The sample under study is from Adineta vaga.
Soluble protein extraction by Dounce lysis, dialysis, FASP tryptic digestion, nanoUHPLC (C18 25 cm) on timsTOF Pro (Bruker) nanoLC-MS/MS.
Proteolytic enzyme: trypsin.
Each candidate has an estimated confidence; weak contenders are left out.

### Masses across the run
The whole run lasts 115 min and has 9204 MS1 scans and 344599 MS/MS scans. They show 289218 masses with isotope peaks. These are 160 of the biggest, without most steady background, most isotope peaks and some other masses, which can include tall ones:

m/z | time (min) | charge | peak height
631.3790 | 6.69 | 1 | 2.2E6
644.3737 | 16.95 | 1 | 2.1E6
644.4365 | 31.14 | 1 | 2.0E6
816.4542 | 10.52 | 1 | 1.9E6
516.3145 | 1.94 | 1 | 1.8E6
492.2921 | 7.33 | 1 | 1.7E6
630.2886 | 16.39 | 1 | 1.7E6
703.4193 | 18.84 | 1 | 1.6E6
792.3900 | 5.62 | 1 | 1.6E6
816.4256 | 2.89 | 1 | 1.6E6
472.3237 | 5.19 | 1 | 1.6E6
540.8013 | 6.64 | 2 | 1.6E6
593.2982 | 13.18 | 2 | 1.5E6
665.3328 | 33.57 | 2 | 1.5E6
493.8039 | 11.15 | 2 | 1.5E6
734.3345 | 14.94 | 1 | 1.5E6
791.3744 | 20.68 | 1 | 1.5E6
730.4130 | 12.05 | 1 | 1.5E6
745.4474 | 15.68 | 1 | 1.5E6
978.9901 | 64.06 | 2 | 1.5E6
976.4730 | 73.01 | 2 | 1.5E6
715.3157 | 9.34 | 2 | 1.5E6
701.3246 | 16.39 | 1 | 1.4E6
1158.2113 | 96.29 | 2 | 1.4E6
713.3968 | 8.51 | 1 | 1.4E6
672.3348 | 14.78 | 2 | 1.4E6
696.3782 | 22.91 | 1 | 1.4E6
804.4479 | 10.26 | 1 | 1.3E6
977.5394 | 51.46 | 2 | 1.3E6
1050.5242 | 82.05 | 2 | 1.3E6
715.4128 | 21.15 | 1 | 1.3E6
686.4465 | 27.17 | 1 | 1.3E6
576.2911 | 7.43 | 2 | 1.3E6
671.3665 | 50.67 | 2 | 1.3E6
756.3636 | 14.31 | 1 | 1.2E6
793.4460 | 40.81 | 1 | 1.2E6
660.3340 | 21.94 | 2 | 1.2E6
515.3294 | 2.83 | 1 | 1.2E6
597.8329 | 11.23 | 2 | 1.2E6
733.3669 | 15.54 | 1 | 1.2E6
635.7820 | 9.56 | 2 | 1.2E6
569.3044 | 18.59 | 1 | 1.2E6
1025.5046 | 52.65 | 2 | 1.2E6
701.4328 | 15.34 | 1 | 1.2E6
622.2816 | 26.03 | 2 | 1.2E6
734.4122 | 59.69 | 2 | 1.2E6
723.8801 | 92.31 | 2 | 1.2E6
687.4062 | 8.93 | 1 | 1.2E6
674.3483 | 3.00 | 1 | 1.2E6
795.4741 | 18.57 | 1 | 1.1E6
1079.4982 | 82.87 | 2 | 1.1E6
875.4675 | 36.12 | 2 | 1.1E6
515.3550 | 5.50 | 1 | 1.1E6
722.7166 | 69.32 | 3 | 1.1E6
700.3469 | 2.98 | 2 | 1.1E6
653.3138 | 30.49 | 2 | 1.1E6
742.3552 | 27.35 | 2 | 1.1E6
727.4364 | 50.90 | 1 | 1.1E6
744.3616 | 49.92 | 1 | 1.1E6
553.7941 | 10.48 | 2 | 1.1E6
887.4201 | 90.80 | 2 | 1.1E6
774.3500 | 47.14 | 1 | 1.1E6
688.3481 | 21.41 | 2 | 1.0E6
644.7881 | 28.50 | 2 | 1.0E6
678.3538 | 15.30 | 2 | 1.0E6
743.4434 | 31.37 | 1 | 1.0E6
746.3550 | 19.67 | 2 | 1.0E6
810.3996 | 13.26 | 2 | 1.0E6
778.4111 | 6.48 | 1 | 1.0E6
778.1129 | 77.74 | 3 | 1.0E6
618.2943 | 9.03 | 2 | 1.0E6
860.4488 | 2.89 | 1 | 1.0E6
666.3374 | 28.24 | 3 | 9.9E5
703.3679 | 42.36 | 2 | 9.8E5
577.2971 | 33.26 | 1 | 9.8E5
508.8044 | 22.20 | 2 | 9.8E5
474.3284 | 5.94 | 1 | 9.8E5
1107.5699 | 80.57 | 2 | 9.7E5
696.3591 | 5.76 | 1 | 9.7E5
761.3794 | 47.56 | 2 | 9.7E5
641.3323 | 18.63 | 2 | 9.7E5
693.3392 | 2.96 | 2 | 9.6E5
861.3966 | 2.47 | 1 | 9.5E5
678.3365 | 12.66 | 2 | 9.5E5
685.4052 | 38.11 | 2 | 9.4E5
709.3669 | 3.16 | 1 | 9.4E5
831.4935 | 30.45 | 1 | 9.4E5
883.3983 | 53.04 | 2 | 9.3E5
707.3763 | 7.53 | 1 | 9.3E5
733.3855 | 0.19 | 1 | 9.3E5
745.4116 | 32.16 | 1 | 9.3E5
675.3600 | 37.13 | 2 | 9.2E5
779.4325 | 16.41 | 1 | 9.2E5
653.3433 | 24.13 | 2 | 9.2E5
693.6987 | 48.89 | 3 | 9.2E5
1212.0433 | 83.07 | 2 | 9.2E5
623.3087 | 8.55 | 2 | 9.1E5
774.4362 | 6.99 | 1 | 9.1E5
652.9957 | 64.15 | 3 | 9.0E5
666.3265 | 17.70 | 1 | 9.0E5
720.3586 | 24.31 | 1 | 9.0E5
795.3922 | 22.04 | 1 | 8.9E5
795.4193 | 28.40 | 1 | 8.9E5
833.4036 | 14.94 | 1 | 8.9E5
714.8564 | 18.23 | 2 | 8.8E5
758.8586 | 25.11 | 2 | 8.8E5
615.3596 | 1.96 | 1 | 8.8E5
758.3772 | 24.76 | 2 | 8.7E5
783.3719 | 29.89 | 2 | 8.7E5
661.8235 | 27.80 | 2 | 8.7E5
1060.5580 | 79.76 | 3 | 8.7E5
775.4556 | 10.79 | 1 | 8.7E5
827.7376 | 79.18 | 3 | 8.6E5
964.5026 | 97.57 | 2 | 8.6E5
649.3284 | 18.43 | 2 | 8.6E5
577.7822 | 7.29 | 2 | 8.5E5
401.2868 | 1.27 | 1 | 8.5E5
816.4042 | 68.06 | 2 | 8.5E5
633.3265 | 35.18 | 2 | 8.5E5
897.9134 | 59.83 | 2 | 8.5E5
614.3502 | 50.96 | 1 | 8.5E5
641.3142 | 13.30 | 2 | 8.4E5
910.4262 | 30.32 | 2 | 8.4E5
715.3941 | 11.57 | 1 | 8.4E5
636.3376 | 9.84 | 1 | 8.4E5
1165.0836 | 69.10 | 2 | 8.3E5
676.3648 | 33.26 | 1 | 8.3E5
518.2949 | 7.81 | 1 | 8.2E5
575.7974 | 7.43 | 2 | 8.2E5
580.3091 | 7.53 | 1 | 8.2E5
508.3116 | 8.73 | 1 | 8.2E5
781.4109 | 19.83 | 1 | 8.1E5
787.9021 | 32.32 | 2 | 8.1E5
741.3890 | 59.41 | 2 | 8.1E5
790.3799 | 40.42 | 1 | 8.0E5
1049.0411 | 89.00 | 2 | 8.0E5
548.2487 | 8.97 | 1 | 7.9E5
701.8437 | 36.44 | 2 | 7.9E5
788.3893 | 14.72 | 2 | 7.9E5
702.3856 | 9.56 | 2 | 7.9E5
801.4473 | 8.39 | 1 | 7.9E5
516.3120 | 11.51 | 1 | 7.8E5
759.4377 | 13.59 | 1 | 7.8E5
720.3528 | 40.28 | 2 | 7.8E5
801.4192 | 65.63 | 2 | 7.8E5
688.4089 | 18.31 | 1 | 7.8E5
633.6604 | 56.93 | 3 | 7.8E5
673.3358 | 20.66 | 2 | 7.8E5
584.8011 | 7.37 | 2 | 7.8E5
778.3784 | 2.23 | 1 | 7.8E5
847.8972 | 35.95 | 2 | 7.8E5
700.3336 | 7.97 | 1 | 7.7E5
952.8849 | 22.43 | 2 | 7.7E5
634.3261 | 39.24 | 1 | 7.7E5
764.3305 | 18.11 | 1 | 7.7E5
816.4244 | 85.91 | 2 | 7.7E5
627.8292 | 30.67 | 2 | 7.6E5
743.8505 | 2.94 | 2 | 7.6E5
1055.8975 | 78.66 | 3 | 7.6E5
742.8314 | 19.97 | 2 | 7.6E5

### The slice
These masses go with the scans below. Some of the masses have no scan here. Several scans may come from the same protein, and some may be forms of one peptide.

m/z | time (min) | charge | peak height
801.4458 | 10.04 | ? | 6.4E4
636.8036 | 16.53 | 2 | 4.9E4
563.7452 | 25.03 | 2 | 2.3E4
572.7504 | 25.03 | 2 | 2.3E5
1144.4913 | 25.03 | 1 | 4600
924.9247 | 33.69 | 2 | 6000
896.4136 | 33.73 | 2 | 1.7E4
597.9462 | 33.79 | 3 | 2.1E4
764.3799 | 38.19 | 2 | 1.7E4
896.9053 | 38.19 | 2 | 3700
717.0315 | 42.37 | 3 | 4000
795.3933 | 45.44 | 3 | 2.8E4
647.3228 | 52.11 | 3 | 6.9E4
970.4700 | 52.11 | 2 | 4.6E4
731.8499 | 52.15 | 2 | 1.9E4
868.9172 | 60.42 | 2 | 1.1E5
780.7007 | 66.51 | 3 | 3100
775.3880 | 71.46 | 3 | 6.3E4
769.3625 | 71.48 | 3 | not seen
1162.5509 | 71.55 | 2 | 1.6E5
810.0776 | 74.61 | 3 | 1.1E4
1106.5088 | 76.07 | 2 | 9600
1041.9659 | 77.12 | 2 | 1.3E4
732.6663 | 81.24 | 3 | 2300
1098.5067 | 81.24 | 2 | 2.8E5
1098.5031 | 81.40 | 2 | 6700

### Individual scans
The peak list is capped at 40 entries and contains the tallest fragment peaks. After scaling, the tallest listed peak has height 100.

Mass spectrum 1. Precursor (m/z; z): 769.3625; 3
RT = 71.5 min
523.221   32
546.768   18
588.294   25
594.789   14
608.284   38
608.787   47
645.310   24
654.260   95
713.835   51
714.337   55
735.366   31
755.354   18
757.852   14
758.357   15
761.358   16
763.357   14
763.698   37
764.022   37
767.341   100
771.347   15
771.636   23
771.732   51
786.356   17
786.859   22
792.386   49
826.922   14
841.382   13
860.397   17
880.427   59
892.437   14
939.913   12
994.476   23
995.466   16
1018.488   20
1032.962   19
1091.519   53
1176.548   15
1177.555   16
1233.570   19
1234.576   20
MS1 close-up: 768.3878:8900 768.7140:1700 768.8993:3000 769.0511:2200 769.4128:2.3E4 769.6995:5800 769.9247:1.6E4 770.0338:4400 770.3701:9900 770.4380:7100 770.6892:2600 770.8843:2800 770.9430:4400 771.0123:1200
Matches: {"KIWC(cam)FGPEGT(-h2o)GPNLLMDC(cam)TK": "65%", "KIWC(cam)FGPE(-h2o)GTGPNLLMDC(cam)TK": "5%"}
The peaks do not settle the modification site.
Peak identities for the first candidate:
523.221,y4
588.294,b4
608.284,b11++
608.787,b11++ iso1
654.260,y5
713.835,b13++
714.337,b13++ iso1
735.366,b5
757.852,y14++
758.357,y14++ iso1
761.358,b14-H2O++
763.357,p-H2O+++
763.698,p-NH3+++
767.341,y6
786.356,y15++
786.859,y15++ iso1
792.386,b6
826.922,b15++
880.427,y7
892.437,b16++
939.913,y17++
994.476,y8
1018.488,b8
1032.962,y18++
1091.519,y9

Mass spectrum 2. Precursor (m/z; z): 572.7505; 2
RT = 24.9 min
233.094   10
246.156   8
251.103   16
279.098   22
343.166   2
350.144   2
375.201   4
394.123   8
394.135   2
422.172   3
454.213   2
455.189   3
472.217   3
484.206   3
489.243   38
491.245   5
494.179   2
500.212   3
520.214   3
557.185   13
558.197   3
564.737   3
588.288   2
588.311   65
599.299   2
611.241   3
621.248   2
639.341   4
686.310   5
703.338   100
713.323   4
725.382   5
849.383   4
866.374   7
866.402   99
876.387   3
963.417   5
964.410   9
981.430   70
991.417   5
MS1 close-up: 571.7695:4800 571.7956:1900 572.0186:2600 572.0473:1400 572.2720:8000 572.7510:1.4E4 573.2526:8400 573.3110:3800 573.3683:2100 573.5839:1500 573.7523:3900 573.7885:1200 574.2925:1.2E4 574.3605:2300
Matches: {"YDYDVNEAR": "99%"}
Peak identities:
246.156,y2
251.103,a2
279.098,b2
343.166,y6-H2O++
375.201,y3
394.123,internal-DYD
472.217,y4-NH3
489.243,y4
557.185,b4
588.311,y5
686.310,y6-NH3
703.338,y6
849.383,y7-NH3
866.402,y7
963.417,y8-H2O
964.410,y8-NH3
981.430,y8

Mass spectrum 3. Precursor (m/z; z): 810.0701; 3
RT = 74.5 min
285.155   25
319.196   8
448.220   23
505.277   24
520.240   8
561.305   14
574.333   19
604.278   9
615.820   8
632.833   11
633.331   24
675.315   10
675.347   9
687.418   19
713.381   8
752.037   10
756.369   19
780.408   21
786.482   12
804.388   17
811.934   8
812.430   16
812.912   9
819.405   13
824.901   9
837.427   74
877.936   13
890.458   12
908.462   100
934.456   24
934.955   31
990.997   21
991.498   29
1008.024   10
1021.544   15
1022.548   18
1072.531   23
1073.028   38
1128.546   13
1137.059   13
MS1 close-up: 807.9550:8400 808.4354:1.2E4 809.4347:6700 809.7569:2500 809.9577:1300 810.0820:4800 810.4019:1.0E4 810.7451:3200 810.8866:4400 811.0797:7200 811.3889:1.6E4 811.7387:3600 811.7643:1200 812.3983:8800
Matches: {"GVQYLNEIKDSC(cam)IAGFQWATK": "99%"}
Peak identities:
285.155,b3
319.196,y3
448.220,b4
505.277,y4
520.240,internal-YLNE
561.305,b5
633.331,y5
675.347,b6
756.369,y13++
780.408,y6
804.388,b7
812.912,y14++
819.405,y7-H2O
824.901,b15++
837.427,y7
890.458,y8-H2O
908.462,y8
934.456,y16++
934.955,y16++ iso1
990.997,y17++
991.498,y17++ iso1
1021.544,y9
1022.548,y9 iso1
1072.531,y18++
1073.028,y18++ iso1

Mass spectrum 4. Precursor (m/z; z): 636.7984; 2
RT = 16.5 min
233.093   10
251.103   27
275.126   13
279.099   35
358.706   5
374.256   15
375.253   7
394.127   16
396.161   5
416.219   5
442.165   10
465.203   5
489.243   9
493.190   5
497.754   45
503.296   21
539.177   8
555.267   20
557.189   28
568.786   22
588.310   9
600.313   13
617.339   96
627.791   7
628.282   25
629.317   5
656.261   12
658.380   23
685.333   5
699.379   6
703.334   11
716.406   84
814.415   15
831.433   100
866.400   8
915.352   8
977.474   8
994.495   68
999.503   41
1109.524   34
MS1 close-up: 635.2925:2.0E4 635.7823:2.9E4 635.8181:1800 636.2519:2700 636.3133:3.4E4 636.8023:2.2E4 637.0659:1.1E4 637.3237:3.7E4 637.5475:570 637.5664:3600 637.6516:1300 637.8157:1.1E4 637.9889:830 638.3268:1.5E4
Against scan 2, this peptide measures about 128.10 Da heavier. Shared peaks include that scan's b2 and b4. Shifted by that mass: scan 2's y2 to 374.256 (y3 here), y3 to 503.296 (y4 here), y4 to 617.339 (y5 here), y5 to 716.406 (y6 here), y6 to 831.433 (y7 here).
Matches: {"YDYDVNEARK": "99%"}
Peak identities:
251.103,a2
279.099,b2
358.706,y6++
374.256,y3
394.127,internal-DYD
416.219,y7++
442.165,b3
489.243,y8-NH3++
497.754,y8++
503.296,y4
539.177,b4-H2O
555.267,y9++
557.189,b4
600.313,y5-NH3
617.339,y5
627.791,p-H2O++
628.282,p-NH3++
656.261,b5
699.379,y6-NH3
716.406,y6
814.415,y7-NH3
831.433,y7
977.474,y8-NH3
994.495,y8
1109.524,y9

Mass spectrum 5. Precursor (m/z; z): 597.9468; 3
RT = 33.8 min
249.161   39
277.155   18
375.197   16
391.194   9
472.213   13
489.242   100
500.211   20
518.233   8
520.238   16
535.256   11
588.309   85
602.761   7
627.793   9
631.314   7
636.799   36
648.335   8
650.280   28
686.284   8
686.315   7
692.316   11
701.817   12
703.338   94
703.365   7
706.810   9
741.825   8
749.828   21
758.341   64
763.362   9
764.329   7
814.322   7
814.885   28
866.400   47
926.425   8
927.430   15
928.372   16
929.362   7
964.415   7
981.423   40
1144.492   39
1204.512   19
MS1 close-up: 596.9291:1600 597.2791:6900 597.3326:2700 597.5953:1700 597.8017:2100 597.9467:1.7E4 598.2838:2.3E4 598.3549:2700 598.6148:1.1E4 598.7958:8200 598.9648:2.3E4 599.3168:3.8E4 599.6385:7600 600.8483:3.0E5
Against scan 2, this peptide measures about 647.33 Da heavier. The peaks in common include that scan's y3, y4, y5, y6, y7 and y8. Shifted by that mass: scan 2's b2 to 926.425 (b7 here), b4 to 1204.512 (b9 here).
Matches: {"YLNEKYDYDVNEAR": "99%"}
Peak identities:
249.161,a2
277.155,b2
375.197,y3
391.194,b3
472.213,y4-NH3
489.242,y4
520.238,b4
588.309,y5
602.761,b9++
627.793,y10-H2O++
631.314,b5-NH3
636.799,y10++
648.335,b5
686.315,y6-NH3
692.316,y11-H2O++
703.338,y6
749.828,y12-NH3++
758.341,y12++
814.885,y13++
866.400,y7
926.425,b7
981.423,y8
1144.492,y9
1204.512,b9

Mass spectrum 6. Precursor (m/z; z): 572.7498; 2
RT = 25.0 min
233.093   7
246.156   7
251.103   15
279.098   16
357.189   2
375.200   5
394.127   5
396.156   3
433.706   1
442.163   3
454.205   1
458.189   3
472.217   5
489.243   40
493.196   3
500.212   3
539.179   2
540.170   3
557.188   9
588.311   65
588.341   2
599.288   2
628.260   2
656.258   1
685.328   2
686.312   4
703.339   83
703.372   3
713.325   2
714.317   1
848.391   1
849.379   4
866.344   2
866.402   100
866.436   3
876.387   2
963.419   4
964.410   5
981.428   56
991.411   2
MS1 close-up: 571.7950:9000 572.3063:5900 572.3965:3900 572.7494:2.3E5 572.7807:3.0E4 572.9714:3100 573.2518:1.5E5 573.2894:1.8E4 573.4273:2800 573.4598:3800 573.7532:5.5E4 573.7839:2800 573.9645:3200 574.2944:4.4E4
The same precursor as scan 2 and at about the same time. Recurring here: that scan's b4, y2, y3, y4, y5, y6, y7 and y8.
Matches: {"YDYDVNEAR": "99%"}
Peak identities:
246.156,y2
251.103,a2
279.098,b2
357.189,y3-H2O
375.200,y3
394.127,internal-DYD
433.706,y7++
442.163,b3
458.189,internal-DVNE
472.217,y4-NH3
489.243,y4
493.196,internal-DYDV
539.179,b4-H2O
557.188,b4
588.311,y5
628.260,a5
656.258,b5
685.328,y6-H2O
686.312,y6-NH3
703.339,y6
848.391,y7-H2O
849.379,y7-NH3
866.402,y7
963.419,y8-H2O
964.410,y8-NH3
981.428,y8

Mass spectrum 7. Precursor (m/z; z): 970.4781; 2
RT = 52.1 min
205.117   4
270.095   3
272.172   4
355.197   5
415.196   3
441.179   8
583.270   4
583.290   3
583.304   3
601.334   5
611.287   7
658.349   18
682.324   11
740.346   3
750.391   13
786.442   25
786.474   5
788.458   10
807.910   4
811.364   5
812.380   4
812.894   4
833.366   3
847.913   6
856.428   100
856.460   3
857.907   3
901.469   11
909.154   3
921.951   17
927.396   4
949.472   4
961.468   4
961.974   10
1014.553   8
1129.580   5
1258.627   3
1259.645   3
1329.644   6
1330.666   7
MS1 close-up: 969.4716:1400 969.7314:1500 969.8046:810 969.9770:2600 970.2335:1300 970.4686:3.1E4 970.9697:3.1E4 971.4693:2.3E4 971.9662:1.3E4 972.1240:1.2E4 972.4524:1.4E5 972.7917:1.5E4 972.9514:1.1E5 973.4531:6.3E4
Matches: {"PMPDGLAEDIDKGEVTPR": "99%"}
Peak identities:
272.172,y2
441.179,b4
583.270,internal-PDGLAE
583.290,a6
601.334,y5
611.287,b6
658.349,y6
682.324,b7
750.391,y14++
786.442,y7
807.910,y15++
811.364,b8
847.913,y16-NH3++
856.428,y16++
901.469,y8
921.951,y17++
961.468,p-H2O++
961.974,p-NH3++
1014.553,y9
1129.580,y10
1258.627,y11
1329.644,y12

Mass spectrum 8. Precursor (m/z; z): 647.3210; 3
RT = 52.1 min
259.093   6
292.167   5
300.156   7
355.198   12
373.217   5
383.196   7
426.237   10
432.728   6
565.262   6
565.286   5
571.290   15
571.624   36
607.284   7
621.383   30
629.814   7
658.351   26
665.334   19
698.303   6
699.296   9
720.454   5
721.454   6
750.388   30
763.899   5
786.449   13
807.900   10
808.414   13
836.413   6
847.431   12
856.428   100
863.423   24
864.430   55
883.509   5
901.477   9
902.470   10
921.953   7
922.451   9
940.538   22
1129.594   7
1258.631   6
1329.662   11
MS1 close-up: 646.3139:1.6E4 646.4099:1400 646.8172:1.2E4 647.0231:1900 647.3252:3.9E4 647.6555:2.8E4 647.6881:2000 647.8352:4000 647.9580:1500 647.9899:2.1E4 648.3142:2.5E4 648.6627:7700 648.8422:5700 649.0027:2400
The same neutral mass as scan 7, at another charge and at about the same time. The peaks in common include that scan's y8, y10, y11, y12, y14++, y15++, y16++ and y17++.
Matches: {"PMPDGLAEDIDKGEVTPR": "99%"}
Peak identities:
292.167,y5-H2O++
373.217,y3
565.286,y10++
571.290,y16+++
629.814,y11++
658.351,y6
665.334,y12++
750.388,y14++
786.449,y7
807.900,y15++
847.431,y16-H2O++
856.428,y16++
901.477,y8
921.953,y17++
922.451,y17++ iso1
1129.594,y10
1258.631,y11
1329.662,y12

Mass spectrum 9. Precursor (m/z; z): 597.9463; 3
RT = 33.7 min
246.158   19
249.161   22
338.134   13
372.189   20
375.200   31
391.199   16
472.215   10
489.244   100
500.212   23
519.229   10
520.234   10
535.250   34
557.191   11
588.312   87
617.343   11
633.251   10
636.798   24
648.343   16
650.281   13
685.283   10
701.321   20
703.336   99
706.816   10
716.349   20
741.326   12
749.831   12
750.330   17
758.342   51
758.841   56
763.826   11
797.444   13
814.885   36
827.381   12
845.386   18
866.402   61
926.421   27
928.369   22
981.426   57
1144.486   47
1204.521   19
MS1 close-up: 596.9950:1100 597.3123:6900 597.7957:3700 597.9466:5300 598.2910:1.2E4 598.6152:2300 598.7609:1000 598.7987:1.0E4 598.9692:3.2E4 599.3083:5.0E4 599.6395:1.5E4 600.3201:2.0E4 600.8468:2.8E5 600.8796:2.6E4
The same precursor as scan 5 and at about the same time. Shared peaks include that scan's y5, y6, y7, y8, y9, y10++, y12++ and y13++.
Matches: {"YLNEKYDYDVNEAR": "99%"}
Peak identities:
246.158,y2
249.161,a2
372.189,internal-NEK
375.200,y3
391.199,b3
472.215,y4-NH3
489.244,y4
520.234,b4
535.250,internal-NEKY
557.191,internal-YDYD
588.312,y5
636.798,y10++
648.343,b5
701.321,y11++
703.336,y6
749.831,y12-NH3++
750.330,y12-NH3++ iso1
758.342,y12++
758.841,y12++ iso1
814.885,y13++
866.402,y7
926.421,b7
981.426,y8
1144.486,y9
1204.521,b9

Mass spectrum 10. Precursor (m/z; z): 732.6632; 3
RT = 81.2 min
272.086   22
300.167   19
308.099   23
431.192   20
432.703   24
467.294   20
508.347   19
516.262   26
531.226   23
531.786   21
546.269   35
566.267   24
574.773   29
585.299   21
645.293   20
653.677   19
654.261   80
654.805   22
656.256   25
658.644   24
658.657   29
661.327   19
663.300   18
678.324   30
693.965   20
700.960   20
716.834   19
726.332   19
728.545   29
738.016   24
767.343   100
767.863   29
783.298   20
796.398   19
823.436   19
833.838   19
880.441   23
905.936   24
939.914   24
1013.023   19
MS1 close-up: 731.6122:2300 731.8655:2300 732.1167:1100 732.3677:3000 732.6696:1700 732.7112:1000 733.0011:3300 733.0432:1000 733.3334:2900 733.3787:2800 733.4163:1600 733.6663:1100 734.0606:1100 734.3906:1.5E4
Matches: {"IWC(cam)FGPEGTGPNLLMDC(cam)TK": "90%"}
Peak identities:
300.167,b2
431.192,internal-FGPE
546.269,y9++
566.267,y10-NH3++
574.773,y10++
645.293,y12-NH3++
654.261,y5
767.343,y6
880.441,y7
939.914,y17-H2O++

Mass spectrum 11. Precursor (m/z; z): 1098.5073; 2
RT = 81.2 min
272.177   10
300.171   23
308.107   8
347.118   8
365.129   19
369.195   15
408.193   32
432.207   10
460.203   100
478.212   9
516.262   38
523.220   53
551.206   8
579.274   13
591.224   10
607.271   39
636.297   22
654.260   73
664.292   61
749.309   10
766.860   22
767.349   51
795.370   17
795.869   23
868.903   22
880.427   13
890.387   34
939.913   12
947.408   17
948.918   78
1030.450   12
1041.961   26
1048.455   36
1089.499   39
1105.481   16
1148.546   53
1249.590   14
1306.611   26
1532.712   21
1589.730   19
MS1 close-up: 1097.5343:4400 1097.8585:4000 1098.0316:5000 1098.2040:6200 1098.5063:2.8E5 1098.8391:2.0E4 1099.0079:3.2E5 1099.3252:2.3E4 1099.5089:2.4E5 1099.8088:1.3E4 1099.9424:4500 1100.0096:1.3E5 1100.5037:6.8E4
Same neutral mass as scan 10, at another charge and at about the same time. Shared peaks include scan 10's b2, y5, y6 and y7.
Matches: {"IWC(cam)FGPEGTGPNLLMDC(cam)TK": "99%"}
Peak identities:
272.177,a2
300.171,b2
308.107,internal-C(cam)F
347.118,internal-WC(cam)
365.129,internal-C(cam)FG
408.193,y3
432.207,a3
460.203,b3
523.220,y4
551.206,internal-WC(cam)FG
579.274,a4
607.271,b4
636.297,a5
654.260,y5
664.292,b5
766.860,y14++
767.349,y6
795.370,y15++
795.869,y15++ iso1
868.903,y16++
880.427,y7
890.387,b7
939.913,y17-H2O++
947.408,b8
948.918,y17++
1030.450,b9-H2O
1041.961,y18++
1048.455,b9
1089.499,p-H2O++
1105.481,b10
1148.546,y10
1249.590,y11
1306.611,y12
1532.712,y14
1589.730,y15

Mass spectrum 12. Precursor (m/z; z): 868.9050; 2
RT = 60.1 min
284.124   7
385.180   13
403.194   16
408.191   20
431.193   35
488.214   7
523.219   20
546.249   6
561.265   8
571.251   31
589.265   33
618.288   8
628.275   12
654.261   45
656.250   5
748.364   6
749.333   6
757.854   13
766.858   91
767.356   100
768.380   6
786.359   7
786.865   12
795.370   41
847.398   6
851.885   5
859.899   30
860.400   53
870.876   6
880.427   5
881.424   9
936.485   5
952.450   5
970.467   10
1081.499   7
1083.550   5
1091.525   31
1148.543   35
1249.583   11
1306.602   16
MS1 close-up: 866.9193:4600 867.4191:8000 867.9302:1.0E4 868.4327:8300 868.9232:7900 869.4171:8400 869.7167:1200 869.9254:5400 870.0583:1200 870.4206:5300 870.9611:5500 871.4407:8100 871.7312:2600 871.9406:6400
Compared with scan 11, the neutral mass is about 459.20 Da lighter. The peaks in common include scan 11's y4, y5, y7, y10, y11, y12, y14++ and y15++. Moved by the same mass: that scan's b7 to 431.193 (b4 here), b8 to 488.214 (b5 here), b9 to 589.265 (b6 here).
Matches: {"FGPEGTGPNLLMDC(cam)TK": "99%"}
Peak identities:
284.124,internal-GPE
408.191,y3
431.193,b4
488.214,b5
523.219,y4
561.265,a6
571.251,b6-H2O
589.265,b6
628.275,b7-H2O
654.261,y5
749.333,y6-H2O
757.854,y14-H2O++
766.858,y14++
767.356,y14++ iso1
786.359,y15-H2O++
786.865,y15-NH3++
795.370,y15++
859.899,p-H2O++
860.400,p-NH3++
880.427,y7
952.450,b10-H2O
970.467,b10
1083.550,b11
1091.525,y9
1148.543,y10
1249.583,y11
1306.602,y12

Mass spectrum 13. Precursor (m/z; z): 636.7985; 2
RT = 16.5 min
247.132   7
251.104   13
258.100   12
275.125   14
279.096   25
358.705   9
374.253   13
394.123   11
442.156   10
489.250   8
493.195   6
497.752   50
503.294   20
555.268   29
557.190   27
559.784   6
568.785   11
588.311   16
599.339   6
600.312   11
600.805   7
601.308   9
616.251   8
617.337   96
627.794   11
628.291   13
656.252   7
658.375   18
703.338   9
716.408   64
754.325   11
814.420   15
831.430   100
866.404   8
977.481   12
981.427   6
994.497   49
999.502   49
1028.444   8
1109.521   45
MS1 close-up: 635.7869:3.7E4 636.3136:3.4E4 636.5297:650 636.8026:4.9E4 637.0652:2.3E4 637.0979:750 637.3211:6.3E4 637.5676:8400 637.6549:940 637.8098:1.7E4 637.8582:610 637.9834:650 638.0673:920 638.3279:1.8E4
The same precursor as scan 4 and at about the same time. Recurring here: that scan's y5, y6, y6++, y7, y8, y8++, y9 and y9++.
Matches: {"YDYDVNEARK": "99%"}
Peak identities:
251.104,a2
279.096,b2
358.705,y6++
374.253,y3
394.123,internal-DYD
442.156,b3
493.195,internal-DYDV
497.752,y8++
503.294,y4
555.268,y9++
557.190,b4
600.312,y5-NH3
617.337,y5
627.794,p-H2O++
628.291,p-NH3++
656.252,b5
716.408,y6
814.420,y7-NH3
831.430,y7
977.481,y8-NH3
994.497,y8
1109.521,y9

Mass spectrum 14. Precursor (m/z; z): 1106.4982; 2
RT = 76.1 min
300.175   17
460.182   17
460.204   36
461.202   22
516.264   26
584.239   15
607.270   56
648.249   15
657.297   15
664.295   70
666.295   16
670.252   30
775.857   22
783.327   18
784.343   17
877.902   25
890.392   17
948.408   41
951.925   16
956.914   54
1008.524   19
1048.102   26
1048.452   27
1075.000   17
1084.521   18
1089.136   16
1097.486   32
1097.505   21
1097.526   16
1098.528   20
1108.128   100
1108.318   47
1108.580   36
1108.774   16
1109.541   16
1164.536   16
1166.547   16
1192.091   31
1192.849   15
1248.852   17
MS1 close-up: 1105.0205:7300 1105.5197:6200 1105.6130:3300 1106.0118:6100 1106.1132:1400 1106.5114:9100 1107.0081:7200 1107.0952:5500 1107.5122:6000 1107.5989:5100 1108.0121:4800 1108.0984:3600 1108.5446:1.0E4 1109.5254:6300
Compared with scan 11, the neutral mass is about 15.98 Da heavier. Shared peaks include scan 11's b2, b3, b4, b5, b7 and b9. Shifted by that mass, divided by the ion's charge: that scan's y5 to 670.252, y6 to 783.327, y10 to 1164.536, y17++ to 956.914.
Matches: {"IWC(cam)FGPEGTGPNLLM(ox)DC(cam)TK": "90%"}
Peak identities:
300.175,b2
460.204,b3
607.270,b4
664.295,b5
670.252,y5
783.327,y6
890.392,b7
948.408,y17-NH3++
956.914,y17++
1048.452,b9
1097.486,p-H2O++
1164.536,y10

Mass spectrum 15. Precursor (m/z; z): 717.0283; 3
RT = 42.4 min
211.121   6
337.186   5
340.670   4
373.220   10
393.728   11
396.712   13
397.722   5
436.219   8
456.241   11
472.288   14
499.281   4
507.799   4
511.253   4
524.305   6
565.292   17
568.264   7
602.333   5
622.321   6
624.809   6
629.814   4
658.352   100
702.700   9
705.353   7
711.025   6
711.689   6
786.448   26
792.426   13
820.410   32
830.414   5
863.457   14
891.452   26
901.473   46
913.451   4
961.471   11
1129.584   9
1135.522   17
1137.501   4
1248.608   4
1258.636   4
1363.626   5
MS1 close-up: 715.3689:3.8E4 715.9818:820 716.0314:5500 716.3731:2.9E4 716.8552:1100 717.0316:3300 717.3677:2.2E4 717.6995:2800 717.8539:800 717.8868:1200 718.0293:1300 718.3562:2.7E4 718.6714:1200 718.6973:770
Against scan 7, the neutral mass is about 209.12 Da heavier. Shared peaks include that scan's y6, y7, y8, y10 and y11. Shifted by that mass: that scan's b6 to 820.410 (b8 here), b7 to 891.452 (b9 here).
Matches: {"ARPMPD(-h2o)GLAEDIDKGEVTPR": "85%"}
Peak identities:
211.121,b2-NH3
373.220,y3
393.728,y7++
436.219,internal-PD(-h2o)GLA
456.241,b4
472.288,y4
565.292,y10++
568.264,b11++
624.809,b12++
629.814,y11++
658.352,y6
711.025,p-H2O+++
786.448,y7
820.410,b8
863.457,a9
891.452,b9
901.473,y8
961.471,y18++
1129.584,y10
1135.522,b11
1248.608,b12
1258.636,y11
1363.626,b13

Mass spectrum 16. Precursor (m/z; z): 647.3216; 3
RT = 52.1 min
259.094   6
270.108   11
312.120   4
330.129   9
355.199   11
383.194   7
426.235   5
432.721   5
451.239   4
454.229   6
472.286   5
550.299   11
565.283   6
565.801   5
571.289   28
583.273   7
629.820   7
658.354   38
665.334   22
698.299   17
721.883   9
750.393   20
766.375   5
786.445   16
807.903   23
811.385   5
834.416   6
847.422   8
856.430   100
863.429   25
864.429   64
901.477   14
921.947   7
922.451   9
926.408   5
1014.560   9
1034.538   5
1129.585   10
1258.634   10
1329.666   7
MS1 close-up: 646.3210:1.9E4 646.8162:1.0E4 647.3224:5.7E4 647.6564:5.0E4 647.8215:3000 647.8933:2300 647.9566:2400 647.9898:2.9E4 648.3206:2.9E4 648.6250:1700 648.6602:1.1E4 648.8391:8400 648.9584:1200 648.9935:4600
Same neutral mass as scan 7, in a different charge state and at about the same time. Shared peaks include that scan's y9, y10, y11, y12, y14++, y15++, y16++ and y17++.
Matches: {"PMPDGLAEDIDKGEVTPR": "99%"}
Peak identities:
270.108,internal-PDG
383.194,internal-PDGL
451.239,y8++
454.229,internal-PDGLA
472.286,y4
571.289,y16+++
583.273,internal-PDGLAE
629.820,y11++
658.354,y6
665.334,y12++
721.883,y13++
750.393,y14++
786.445,y7
807.903,y15++
847.422,y16-H2O++
856.430,y16++
901.477,y8
921.947,y17++
922.451,y17++ iso1
926.408,b9
1014.560,y9
1129.585,y10
1258.634,y11
1329.666,y12

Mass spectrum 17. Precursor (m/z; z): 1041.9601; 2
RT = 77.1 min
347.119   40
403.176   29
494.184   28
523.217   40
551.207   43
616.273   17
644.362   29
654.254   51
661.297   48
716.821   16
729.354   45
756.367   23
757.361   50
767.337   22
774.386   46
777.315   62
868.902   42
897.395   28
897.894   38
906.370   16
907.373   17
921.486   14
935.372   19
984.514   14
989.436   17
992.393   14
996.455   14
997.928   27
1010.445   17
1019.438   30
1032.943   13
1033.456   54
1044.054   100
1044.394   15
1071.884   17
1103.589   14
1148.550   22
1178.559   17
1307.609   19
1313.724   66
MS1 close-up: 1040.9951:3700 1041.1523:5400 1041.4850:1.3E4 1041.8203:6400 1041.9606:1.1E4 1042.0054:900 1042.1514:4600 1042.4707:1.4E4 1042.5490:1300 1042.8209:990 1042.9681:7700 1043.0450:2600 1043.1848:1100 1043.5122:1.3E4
Compared with scan 11, the neutral mass is about 113.09 Da lighter. Shared peaks include scan 11's y4, y5, y6, y10 and y16++. Shifted by that mass: scan 11's b4 to 494.184 (b3 here), b5 to 551.207 (b4 here), b9 to 935.372 (b8 here), b10 to 992.393 (b9 here).
Matches: {"WC(cam)FGPEGTGPNLLMDC(cam)TK": "98%"}
Peak identities:
347.119,b2
494.184,b3
523.217,y4
551.207,b4
654.254,y5
767.337,y6
868.902,y16++
907.373,a8
935.372,b8
992.393,b9
1032.943,p-H2O++
1033.456,p-NH3++
1148.550,y10

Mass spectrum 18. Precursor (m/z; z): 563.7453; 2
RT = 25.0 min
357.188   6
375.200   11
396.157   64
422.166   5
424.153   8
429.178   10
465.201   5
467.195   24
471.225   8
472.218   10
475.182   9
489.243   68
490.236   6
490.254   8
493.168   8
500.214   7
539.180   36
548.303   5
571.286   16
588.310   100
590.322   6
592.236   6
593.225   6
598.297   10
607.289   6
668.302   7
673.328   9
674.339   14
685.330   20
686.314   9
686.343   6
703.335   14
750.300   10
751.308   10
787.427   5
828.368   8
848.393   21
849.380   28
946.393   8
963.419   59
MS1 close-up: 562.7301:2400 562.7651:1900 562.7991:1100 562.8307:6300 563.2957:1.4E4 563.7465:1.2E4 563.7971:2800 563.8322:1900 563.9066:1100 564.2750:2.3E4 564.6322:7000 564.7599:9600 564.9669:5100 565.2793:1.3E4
Against scan 6, the neutral mass is about 18.01 Da lighter. The peaks in common include that scan's y3, y4 and y5. Shifted by that mass: scan 6's b4 to 539.180, y6 to 685.330, y7 to 848.393, y8 to 963.419.
Matches: {"YDYD(-h2o)VNEAR": "75%", "YD(-h2o)YDVNEAR": "10%"}
The peaks do not settle the modification site.
Peak identities for the first candidate:
357.188,y3-H2O
375.200,y3
424.153,b3-H2O
472.218,y4-NH3
475.182,internal-DYD(-h2o)V
489.243,y4
539.180,b4
571.286,y5-NH3
588.310,y5
668.302,y6-NH3
685.330,y6
848.393,y7
946.393,y8-NH3
963.419,y8

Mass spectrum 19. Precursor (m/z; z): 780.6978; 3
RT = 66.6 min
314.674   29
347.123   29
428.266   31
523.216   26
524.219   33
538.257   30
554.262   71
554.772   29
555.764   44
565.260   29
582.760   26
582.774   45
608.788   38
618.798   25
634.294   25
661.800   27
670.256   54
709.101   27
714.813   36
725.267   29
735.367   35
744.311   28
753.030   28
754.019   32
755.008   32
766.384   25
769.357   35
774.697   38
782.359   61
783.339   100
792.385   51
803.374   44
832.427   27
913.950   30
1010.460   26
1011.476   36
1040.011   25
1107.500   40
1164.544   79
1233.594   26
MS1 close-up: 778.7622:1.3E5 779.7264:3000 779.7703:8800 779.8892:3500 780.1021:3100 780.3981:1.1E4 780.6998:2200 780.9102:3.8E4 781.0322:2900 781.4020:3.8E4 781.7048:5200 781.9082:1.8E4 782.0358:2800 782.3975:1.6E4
Compared with scan 14, this peptide measures about 128.09 Da heavier. Recurring here: scan 14's y5, y6 and y10. Moved by the same mass: scan 14's b2 to 428.266 (b3 here), b4 to 735.367 (b5 here), b5 to 792.385 (b6 here).
Matches: {"KIWC(cam)FGPEGTGPNLLM(ox)DC(cam)TK": "99%"}
Peak identities:
428.266,b3
523.216,y4
538.257,b9++
554.262,y9++
582.774,y10++
608.788,b11-NH3++
661.800,y12++
670.256,y5
735.367,b5
774.697,p-H2O+++
783.339,y6
792.385,b6
803.374,y15++
832.427,y7-CH4SO
1010.460,y8
1107.500,y9
1164.544,y10
1233.594,b11

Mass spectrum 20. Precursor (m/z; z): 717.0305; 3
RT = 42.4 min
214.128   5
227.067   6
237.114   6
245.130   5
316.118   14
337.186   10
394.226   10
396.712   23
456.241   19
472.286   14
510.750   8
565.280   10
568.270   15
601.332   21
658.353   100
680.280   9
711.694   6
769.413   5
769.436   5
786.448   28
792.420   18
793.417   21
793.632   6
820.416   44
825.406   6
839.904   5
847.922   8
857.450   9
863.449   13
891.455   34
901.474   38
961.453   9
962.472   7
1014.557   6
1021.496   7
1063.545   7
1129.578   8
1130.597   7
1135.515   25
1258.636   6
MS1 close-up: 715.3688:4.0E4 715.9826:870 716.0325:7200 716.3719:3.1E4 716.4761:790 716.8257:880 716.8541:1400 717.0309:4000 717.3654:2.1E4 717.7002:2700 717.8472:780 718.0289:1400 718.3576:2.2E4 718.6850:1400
Same precursor as scan 15 and at about the same time. The peaks in common include that scan's b11++, y4, y6, y7, y8, y10, y11 and y18++.
Matches: {"ARPMPD(-h2o)GLAEDIDKGEVTPR": "85%"}
Peak identities:
456.241,b4
472.286,y4
510.750,b10++
568.270,b11++
601.332,y5
658.353,y6
769.413,y7-NH3
786.448,y7
792.420,a8
820.416,b8
891.455,b9
901.474,y8
961.453,y18++
1014.557,y9
1129.578,y10
1135.515,b11
1258.636,y11

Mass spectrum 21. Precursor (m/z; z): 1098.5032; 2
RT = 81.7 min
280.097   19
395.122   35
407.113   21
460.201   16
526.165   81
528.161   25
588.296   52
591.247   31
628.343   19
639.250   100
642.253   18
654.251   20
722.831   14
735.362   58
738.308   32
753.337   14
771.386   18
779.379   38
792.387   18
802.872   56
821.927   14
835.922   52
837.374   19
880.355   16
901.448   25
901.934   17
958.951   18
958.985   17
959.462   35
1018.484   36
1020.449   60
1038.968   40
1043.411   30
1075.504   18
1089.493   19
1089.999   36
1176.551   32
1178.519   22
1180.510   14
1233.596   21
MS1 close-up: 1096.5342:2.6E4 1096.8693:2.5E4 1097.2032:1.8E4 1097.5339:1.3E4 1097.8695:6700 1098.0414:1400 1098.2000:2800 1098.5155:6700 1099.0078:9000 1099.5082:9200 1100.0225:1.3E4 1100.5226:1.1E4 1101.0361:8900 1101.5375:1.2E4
Against scan 19, this peptide measures about 144.08 Da lighter. Recurring here: scan 19's b5, b6 and b11. Moved by the same mass: that scan's y5 to 526.165 (y4 here), y6 to 639.250 (y5 here), y10 to 1020.449 (y9 here).
Matches: {"KIWC(cam)FGPEGTGPNLLMDC(cam)T": "99%"}
Peak identities:
280.097,y2
395.122,y3
460.201,internal-IWC(cam)
526.165,y4
588.296,b4
639.250,y5
722.831,b13++
735.362,b5
779.379,b14++
792.387,b6
835.922,b15++
901.448,b16++
958.951,b17++
1018.484,b8
1020.449,y9
1038.968,b18++
1075.504,b9
1089.493,p-H2O++
1089.999,p-NH3++
1176.551,b10
1178.519,y11
1233.596,b11

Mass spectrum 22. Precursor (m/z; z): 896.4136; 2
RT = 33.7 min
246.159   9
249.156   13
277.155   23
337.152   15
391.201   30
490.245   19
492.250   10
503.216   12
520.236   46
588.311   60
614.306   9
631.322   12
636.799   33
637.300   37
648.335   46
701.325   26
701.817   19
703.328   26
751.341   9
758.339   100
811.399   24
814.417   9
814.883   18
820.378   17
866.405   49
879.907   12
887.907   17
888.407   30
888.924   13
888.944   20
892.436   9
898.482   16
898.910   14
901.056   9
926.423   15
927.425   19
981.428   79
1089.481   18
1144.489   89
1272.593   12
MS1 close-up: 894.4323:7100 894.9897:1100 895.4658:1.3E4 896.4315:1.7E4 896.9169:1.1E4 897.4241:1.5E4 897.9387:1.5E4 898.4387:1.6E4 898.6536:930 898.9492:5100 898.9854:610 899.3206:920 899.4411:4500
Same neutral mass as scan 9, in a different charge state and at about the same time. Recurring here: that scan's y6, y7, y8, y9, y10++, y11++, y12++ and y13++.
Matches: {"YLNEKYDYDVNEAR": "99%"}
Peak identities:
246.159,y2
249.156,a2
277.155,b2
391.201,b3
492.250,a4
503.216,b4-NH3
520.236,b4
588.311,y5
636.799,y10++
637.300,y10++ iso1
648.335,b5
701.325,y11++
703.328,y6
758.339,y12++
811.399,b6
814.883,y13++
866.405,y7
887.907,p-NH3++
888.407,p-NH3++ iso1
926.423,b7
981.428,y8
1089.481,b8
1144.489,y9
1272.593,y10

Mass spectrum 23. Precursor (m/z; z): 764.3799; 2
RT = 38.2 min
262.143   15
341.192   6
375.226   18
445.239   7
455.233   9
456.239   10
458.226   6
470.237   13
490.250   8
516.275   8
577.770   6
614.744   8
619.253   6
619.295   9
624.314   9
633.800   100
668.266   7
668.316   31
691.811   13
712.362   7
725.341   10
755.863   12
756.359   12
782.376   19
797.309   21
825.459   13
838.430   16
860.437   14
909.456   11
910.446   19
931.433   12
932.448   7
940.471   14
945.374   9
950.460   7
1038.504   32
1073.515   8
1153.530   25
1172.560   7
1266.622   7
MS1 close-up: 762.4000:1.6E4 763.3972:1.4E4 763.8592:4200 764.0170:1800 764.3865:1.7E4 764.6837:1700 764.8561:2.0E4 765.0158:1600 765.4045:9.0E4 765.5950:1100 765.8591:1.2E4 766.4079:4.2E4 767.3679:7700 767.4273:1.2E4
Matches: {"ARPMPDGLAEDIDK": "99%"}
Peak identities:
262.143,y2
375.226,y3
455.233,b9++
456.239,b4
490.250,y4
619.295,y5
668.316,b6
725.341,b7
755.863,p-NH3++
756.359,p-NH3++ iso1
838.430,b8
860.437,y8
909.456,b9
1038.504,b10
1153.530,b11
1266.622,b12
Probably co-isolated: LNETMDIEIEHGK (2+, m/z 764.87): y3 341.192, b4 458.226, y4 470.237, y6 712.362, y8 940.471, y10 1172.560

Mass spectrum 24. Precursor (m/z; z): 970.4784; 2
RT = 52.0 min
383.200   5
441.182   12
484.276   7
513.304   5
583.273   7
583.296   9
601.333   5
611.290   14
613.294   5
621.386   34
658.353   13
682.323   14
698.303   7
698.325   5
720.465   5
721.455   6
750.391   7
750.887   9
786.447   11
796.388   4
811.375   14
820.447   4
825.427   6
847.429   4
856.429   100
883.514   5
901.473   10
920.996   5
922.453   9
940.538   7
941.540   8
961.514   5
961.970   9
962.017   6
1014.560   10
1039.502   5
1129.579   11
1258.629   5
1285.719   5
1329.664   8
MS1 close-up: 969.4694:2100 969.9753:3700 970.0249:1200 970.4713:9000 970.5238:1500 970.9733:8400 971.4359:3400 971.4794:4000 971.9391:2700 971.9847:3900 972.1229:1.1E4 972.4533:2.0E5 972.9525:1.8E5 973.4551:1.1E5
The same precursor as scan 7 and at about the same time. The peaks in common include that scan's y7, y8, y9, y10, y11, y12, y14++ and y16++.
Matches: {"PMPDGLAEDIDKGEVTPR": "99%"}
Peak identities:
441.182,b4
583.273,internal-PDGLAE
583.296,a6
601.333,y5
611.290,b6
658.353,y6
682.323,b7
750.391,y14++
750.887,y14++ iso1
786.447,y7
811.375,b8
847.429,y16-H2O++
856.429,y16++
901.473,y8
961.970,p-NH3++
1014.560,y9
1129.579,y10
1258.629,y11
1329.664,y12

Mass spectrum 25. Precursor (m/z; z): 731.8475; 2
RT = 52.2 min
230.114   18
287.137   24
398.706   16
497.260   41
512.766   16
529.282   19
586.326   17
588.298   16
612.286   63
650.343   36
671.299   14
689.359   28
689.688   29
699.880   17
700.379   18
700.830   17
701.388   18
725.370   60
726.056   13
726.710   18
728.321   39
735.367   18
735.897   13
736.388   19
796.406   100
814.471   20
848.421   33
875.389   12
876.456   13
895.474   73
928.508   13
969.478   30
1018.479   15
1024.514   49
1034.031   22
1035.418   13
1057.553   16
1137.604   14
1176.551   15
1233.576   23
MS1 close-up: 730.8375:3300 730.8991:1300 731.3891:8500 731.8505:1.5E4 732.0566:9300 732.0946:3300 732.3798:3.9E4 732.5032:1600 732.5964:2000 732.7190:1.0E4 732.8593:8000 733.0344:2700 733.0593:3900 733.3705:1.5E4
Relative to scan 21, this peptide measures about 733.31 Da lighter. Shared peaks include scan 21's b4, b5, b8, b10 and b11. Shifted by that mass: scan 21's y9 to 287.137 (y3 here).
Matches: {"KIWC(cam)FGPEGTGPN": "99%"}
Peak identities:
230.114,y2
287.137,y3
588.298,b4
671.299,y7
728.321,y8
735.367,b5
875.389,y9
1018.479,b8
1035.418,y10
1176.551,b10
1233.576,b11

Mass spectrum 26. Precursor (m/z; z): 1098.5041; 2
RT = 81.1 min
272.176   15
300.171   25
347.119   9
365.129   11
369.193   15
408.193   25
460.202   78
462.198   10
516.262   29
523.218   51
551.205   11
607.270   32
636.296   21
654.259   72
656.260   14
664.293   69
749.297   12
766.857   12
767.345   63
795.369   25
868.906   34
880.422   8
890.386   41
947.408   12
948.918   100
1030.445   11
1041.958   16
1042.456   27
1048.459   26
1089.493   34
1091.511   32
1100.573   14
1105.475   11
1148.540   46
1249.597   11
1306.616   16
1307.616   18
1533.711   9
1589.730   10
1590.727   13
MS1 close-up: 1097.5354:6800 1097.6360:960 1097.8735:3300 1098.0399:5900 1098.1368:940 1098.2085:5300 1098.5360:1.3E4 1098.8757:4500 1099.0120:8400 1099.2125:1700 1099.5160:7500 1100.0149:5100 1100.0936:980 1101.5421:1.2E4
Same precursor as scan 11 and at about the same time. Shared peaks include that scan's y11, y12, y14++, y15, y15++, y16++, y17++ and y18++.
Matches: {"IWC(cam)FGPEGTGPNLLMDC(cam)TK": "99%"}
Peak identities:
272.176,a2
300.171,b2
347.119,internal-WC(cam)
365.129,internal-C(cam)FG
408.193,y3
460.202,b3
523.218,y4
551.205,internal-WC(cam)FG
607.270,b4
636.296,a5
654.259,y5
664.293,b5
766.857,y14++
767.345,y6
795.369,y15++
868.906,y16++
880.422,y7
890.386,b7
947.408,b8
948.918,y17++
1030.445,b9-H2O
1041.958,y18++
1042.456,y18++ iso1
1048.459,b9
1089.493,p-H2O++
1091.511,y9
1105.475,b10
1148.540,y10
1249.597,y11
1306.616,y12
1307.616,y12 iso1
1589.730,y15
1590.727,y15 iso1

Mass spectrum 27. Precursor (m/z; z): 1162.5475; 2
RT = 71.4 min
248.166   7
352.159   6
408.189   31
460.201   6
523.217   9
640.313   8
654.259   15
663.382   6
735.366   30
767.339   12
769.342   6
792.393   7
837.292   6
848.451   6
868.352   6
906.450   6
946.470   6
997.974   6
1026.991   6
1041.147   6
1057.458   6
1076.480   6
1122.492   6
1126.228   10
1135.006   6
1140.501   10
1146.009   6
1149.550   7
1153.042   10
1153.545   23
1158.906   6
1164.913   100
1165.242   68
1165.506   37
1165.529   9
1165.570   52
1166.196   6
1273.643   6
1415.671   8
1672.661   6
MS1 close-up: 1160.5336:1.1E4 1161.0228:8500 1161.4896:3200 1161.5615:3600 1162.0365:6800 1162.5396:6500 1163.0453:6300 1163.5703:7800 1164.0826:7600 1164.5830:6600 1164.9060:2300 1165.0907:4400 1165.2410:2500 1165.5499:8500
Against scan 19, the neutral mass is about 15.99 Da lighter. Shared peaks include scan 19's b5, b6 and y4. Shifted by that mass: that scan's y5 to 654.259, y6 to 767.339.
Matches: {"KIWC(cam)FGPEGTGPNLLMDC(cam)TK": "90%"}
Peak identities:
408.189,y3
460.201,internal-IWC(cam)
523.217,y4
654.259,y5
735.366,b5
767.339,y6
792.393,b6
1153.545,p-H2O++

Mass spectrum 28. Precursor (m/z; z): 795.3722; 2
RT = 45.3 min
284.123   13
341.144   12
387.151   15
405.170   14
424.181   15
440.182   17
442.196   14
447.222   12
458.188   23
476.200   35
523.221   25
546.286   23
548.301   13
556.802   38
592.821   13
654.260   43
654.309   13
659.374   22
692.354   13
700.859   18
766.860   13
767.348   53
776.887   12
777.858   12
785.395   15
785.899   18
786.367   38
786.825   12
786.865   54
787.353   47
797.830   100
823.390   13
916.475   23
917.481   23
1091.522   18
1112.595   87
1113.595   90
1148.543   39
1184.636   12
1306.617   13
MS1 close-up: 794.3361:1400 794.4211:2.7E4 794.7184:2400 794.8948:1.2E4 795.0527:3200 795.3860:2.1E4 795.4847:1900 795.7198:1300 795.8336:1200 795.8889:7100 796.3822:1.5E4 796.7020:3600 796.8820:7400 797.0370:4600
Relative to scan 12, the neutral mass is about 147.07 Da lighter. Shared peaks include that scan's y4, y5, y9, y10, y12 and y14++. Shifted by that mass: that scan's b4 to 284.123 (b3 here), b5 to 341.144 (b4 here), b6 to 442.196 (b5 here), b10 to 823.390 (b9 here).
Matches: {"GPEGTGPNLLMDC(cam)TK": "99%"}
Peak identities:
284.123,b3
341.144,b4
424.181,b5-H2O
442.196,b5
523.221,y4
654.260,y5
766.860,y14++
767.348,y6
786.367,p-H2O++
786.865,p-NH3++
823.390,b9
1091.522,y9
1148.543,y10
1306.617,y12

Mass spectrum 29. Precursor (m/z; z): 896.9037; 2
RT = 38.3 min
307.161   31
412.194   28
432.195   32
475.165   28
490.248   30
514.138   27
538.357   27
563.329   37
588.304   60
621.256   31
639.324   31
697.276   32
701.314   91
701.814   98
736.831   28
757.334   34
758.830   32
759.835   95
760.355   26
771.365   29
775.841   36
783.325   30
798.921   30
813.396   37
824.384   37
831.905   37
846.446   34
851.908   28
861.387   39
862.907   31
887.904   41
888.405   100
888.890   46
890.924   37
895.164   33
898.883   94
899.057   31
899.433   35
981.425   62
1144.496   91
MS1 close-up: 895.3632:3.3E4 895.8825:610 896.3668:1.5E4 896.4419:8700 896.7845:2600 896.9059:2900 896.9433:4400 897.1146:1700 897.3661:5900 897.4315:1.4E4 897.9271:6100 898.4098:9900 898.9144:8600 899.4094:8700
Against scan 5, this peptide measures about 0.97 Da heavier. Recurring here: scan 5's y5, y8 and y9. Shifted by that mass, divided by the ion's charge: that scan's y12++ to 758.830.
Matches: {"YLN(deam)EKYDYDVNEAR": "70%"}
Peak identities:
588.304,y5
701.314,y11++
701.814,y11++ iso1
758.830,y12++
887.904,p-H2O++
888.405,p-NH3++
981.425,y8
1144.496,y9

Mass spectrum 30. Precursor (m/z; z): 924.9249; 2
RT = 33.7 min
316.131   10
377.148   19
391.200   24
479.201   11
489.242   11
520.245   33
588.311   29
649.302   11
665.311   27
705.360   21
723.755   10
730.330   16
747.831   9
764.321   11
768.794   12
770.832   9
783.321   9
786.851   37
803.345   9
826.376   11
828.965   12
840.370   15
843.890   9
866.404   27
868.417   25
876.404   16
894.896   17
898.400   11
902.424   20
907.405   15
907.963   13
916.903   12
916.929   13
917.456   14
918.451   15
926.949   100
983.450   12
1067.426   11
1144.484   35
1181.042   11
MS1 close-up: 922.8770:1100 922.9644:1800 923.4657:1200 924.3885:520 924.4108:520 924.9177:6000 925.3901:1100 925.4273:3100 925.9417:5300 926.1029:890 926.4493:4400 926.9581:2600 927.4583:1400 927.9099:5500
Against scan 5, the neutral mass is about 57.02 Da heavier. Recurring here: scan 5's b3, b4, y4, y5, y7 and y9. Shifted by that mass, divided by the ion's charge: that scan's b5 to 705.360, b7 to 983.450, y10++ to 665.311, y12++ to 786.851.
Matches: {"YLNEK(cam)YDYDVNEAR": "90%"}
Peak identities:
391.200,b3
489.242,y4
520.245,b4
588.311,y5
665.311,y10++
705.360,b5
786.851,y12++
866.404,y7
868.417,b6
983.450,b7
1144.484,y9

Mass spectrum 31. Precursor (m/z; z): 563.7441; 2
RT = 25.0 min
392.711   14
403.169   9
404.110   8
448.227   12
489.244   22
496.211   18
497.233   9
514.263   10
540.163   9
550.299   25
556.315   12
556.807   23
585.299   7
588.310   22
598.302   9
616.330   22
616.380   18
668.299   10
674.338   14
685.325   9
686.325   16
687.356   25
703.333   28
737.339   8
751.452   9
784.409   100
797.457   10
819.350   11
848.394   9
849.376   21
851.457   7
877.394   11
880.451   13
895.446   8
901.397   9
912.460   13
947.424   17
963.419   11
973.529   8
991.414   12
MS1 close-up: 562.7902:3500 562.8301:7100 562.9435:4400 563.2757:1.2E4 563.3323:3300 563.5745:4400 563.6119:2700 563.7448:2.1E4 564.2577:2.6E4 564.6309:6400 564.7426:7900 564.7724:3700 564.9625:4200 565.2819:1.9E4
Relative to scan 6, the neutral mass is about 18.01 Da lighter. The peaks in common include scan 6's y4 and y5. Moved by the same mass: that scan's y6 to 685.325, y7 to 848.394, y8 to 963.419.
Matches: {"YDYD(-h2o)VNEAR": "80%", "YD(-h2o)YDVNEAR": "5%"}
The peaks do not settle the modification site.
Peak identities for the first candidate:
489.244,y4
588.310,y5
668.299,y6-NH3
685.325,y6
848.394,y7
963.419,y8

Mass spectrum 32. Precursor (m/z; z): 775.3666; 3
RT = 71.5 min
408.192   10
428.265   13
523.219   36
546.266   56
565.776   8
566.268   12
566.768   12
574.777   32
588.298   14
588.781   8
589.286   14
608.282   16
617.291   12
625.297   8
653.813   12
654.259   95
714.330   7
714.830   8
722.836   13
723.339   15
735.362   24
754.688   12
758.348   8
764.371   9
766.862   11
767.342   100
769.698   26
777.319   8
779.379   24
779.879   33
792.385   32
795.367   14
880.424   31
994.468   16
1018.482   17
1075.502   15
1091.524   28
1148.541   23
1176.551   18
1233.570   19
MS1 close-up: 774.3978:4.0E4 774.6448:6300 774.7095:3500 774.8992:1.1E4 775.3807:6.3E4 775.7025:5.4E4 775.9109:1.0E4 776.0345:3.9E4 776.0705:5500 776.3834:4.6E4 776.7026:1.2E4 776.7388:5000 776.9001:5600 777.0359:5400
Same neutral mass as scan 27, in a different charge state and at about the same time. Recurring here: scan 27's b5, b6, y3, y4, y5 and y6.
Matches: {"KIWC(cam)FGPEGTGPNLLMDC(cam)TK": "99%"}
Peak identities:
408.192,y3
428.265,b3
523.219,y4
546.266,y9++
565.776,y10-H2O++
566.268,y10-NH3++
566.768,y10-NH3++ iso1
574.777,y10++
588.298,b4
588.781,b10++
608.282,b11-H2O++
617.291,b11++
625.297,y11++
653.813,y12++
654.259,y5
714.330,b13-NH3++
714.830,b13-NH3++ iso1
722.836,b13++
723.339,b13++ iso1
735.362,b5
758.348,y14-NH3++
766.862,y14++
767.342,y6
769.698,p-NH3+++
779.379,b14++
779.879,b14++ iso1
792.385,b6
795.367,y15++
880.424,y7
994.468,y8
1018.482,b8
1075.502,b9
1091.524,y9
1148.541,y10
1176.551,b10
1233.570,b11

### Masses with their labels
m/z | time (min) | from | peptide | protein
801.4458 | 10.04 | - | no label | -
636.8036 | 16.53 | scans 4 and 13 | YDYDVNEARK | Tr-type G domain-containing protein (A0A814UJL4)
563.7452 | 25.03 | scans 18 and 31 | YDYD(-h2o)VNEAR (site uncertain) | Tr-type G domain-containing protein (A0A814UJL4)
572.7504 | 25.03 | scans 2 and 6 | YDYDVNEAR | Tr-type G domain-containing protein (A0A814UJL4)
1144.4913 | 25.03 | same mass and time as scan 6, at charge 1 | YDYDVNEAR | Tr-type G domain-containing protein (A0A814UJL4)
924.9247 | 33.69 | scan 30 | YLNEK(cam)YDYDVNEAR | Tr-type G domain-containing protein (A0A814UJL4)
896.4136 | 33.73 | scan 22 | YLNEKYDYDVNEAR | Tr-type G domain-containing protein (A0A814UJL4)
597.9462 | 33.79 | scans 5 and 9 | YLNEKYDYDVNEAR | Tr-type G domain-containing protein (A0A814UJL4)
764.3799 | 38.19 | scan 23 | ARPMPDGLAEDIDK | Tr-type G domain-containing protein (A0A814UJL4)
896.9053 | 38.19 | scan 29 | YLN(deam)EKYDYDVNEAR (uncertain) | Tr-type G domain-containing protein (A0A814UJL4), if the peptide is right
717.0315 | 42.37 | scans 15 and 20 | ARPMPD(-h2o)GLAEDIDKGEVTPR | Tr-type G domain-containing protein (A0A814UJL4)
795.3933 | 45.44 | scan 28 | GPEGTGPNLLMDC(cam)TK | Tr-type G domain-containing protein (A0A814UJL4)
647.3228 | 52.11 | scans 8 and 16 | PMPDGLAEDIDKGEVTPR | Tr-type G domain-containing protein (A0A814UJL4)
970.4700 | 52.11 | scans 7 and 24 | PMPDGLAEDIDKGEVTPR | Tr-type G domain-containing protein (A0A814UJL4)
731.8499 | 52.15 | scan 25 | KIWC(cam)FGPEGTGPN | Tr-type G domain-containing protein (A0A814UJL4)
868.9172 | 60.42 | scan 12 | FGPEGTGPNLLMDC(cam)TK | Tr-type G domain-containing protein (A0A814UJL4)
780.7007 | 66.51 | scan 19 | KIWC(cam)FGPEGTGPNLLM(ox)DC(cam)TK | Tr-type G domain-containing protein (A0A814UJL4)
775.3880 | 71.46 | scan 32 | KIWC(cam)FGPEGTGPNLLMDC(cam)TK | Tr-type G domain-containing protein (A0A814UJL4)
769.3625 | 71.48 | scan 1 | KIWC(cam)FGPEGT(-h2o)GPNLLMDC(cam)TK (uncertain) | Tr-type G domain-containing protein (A0A814UJL4), if the peptide is right
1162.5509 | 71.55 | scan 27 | KIWC(cam)FGPEGTGPNLLMDC(cam)TK | Tr-type G domain-containing protein (A0A814UJL4)
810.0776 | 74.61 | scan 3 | GVQYLNEIKDSC(cam)IAGFQWATK | Tr-type G domain-containing protein (A0A814UJL4)
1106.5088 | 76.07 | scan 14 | IWC(cam)FGPEGTGPNLLM(ox)DC(cam)TK | Tr-type G domain-containing protein (A0A814UJL4)
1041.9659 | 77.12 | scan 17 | WC(cam)FGPEGTGPNLLMDC(cam)TK | Tr-type G domain-containing protein (A0A814UJL4)
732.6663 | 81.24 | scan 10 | IWC(cam)FGPEGTGPNLLMDC(cam)TK | Tr-type G domain-containing protein (A0A814UJL4)
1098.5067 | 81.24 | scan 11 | IWC(cam)FGPEGTGPNLLMDC(cam)TK | Tr-type G domain-containing protein (A0A814UJL4)
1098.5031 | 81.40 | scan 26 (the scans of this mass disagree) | IWC(cam)FGPEGTGPNLLMDC(cam)TK | Tr-type G domain-containing protein (A0A814UJL4)

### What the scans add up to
- Scans 2, 3, 4, 5, 6, 7, 8, 9, 10, 11, 12, 13, 14, 15, 16, 17, 18, 19, 20, 21, 22, 23, 24, 25, 26, 27, 28, 30, 31 and 32: 14 peptides of Tr-type G domain-containing protein (IZO911_LOCUS27086, A0A814UJL4, Adineta steineri). These scans cover residues 593-612 and 621-675 of its 845 residues. Scans 1 and 29 may belong here too.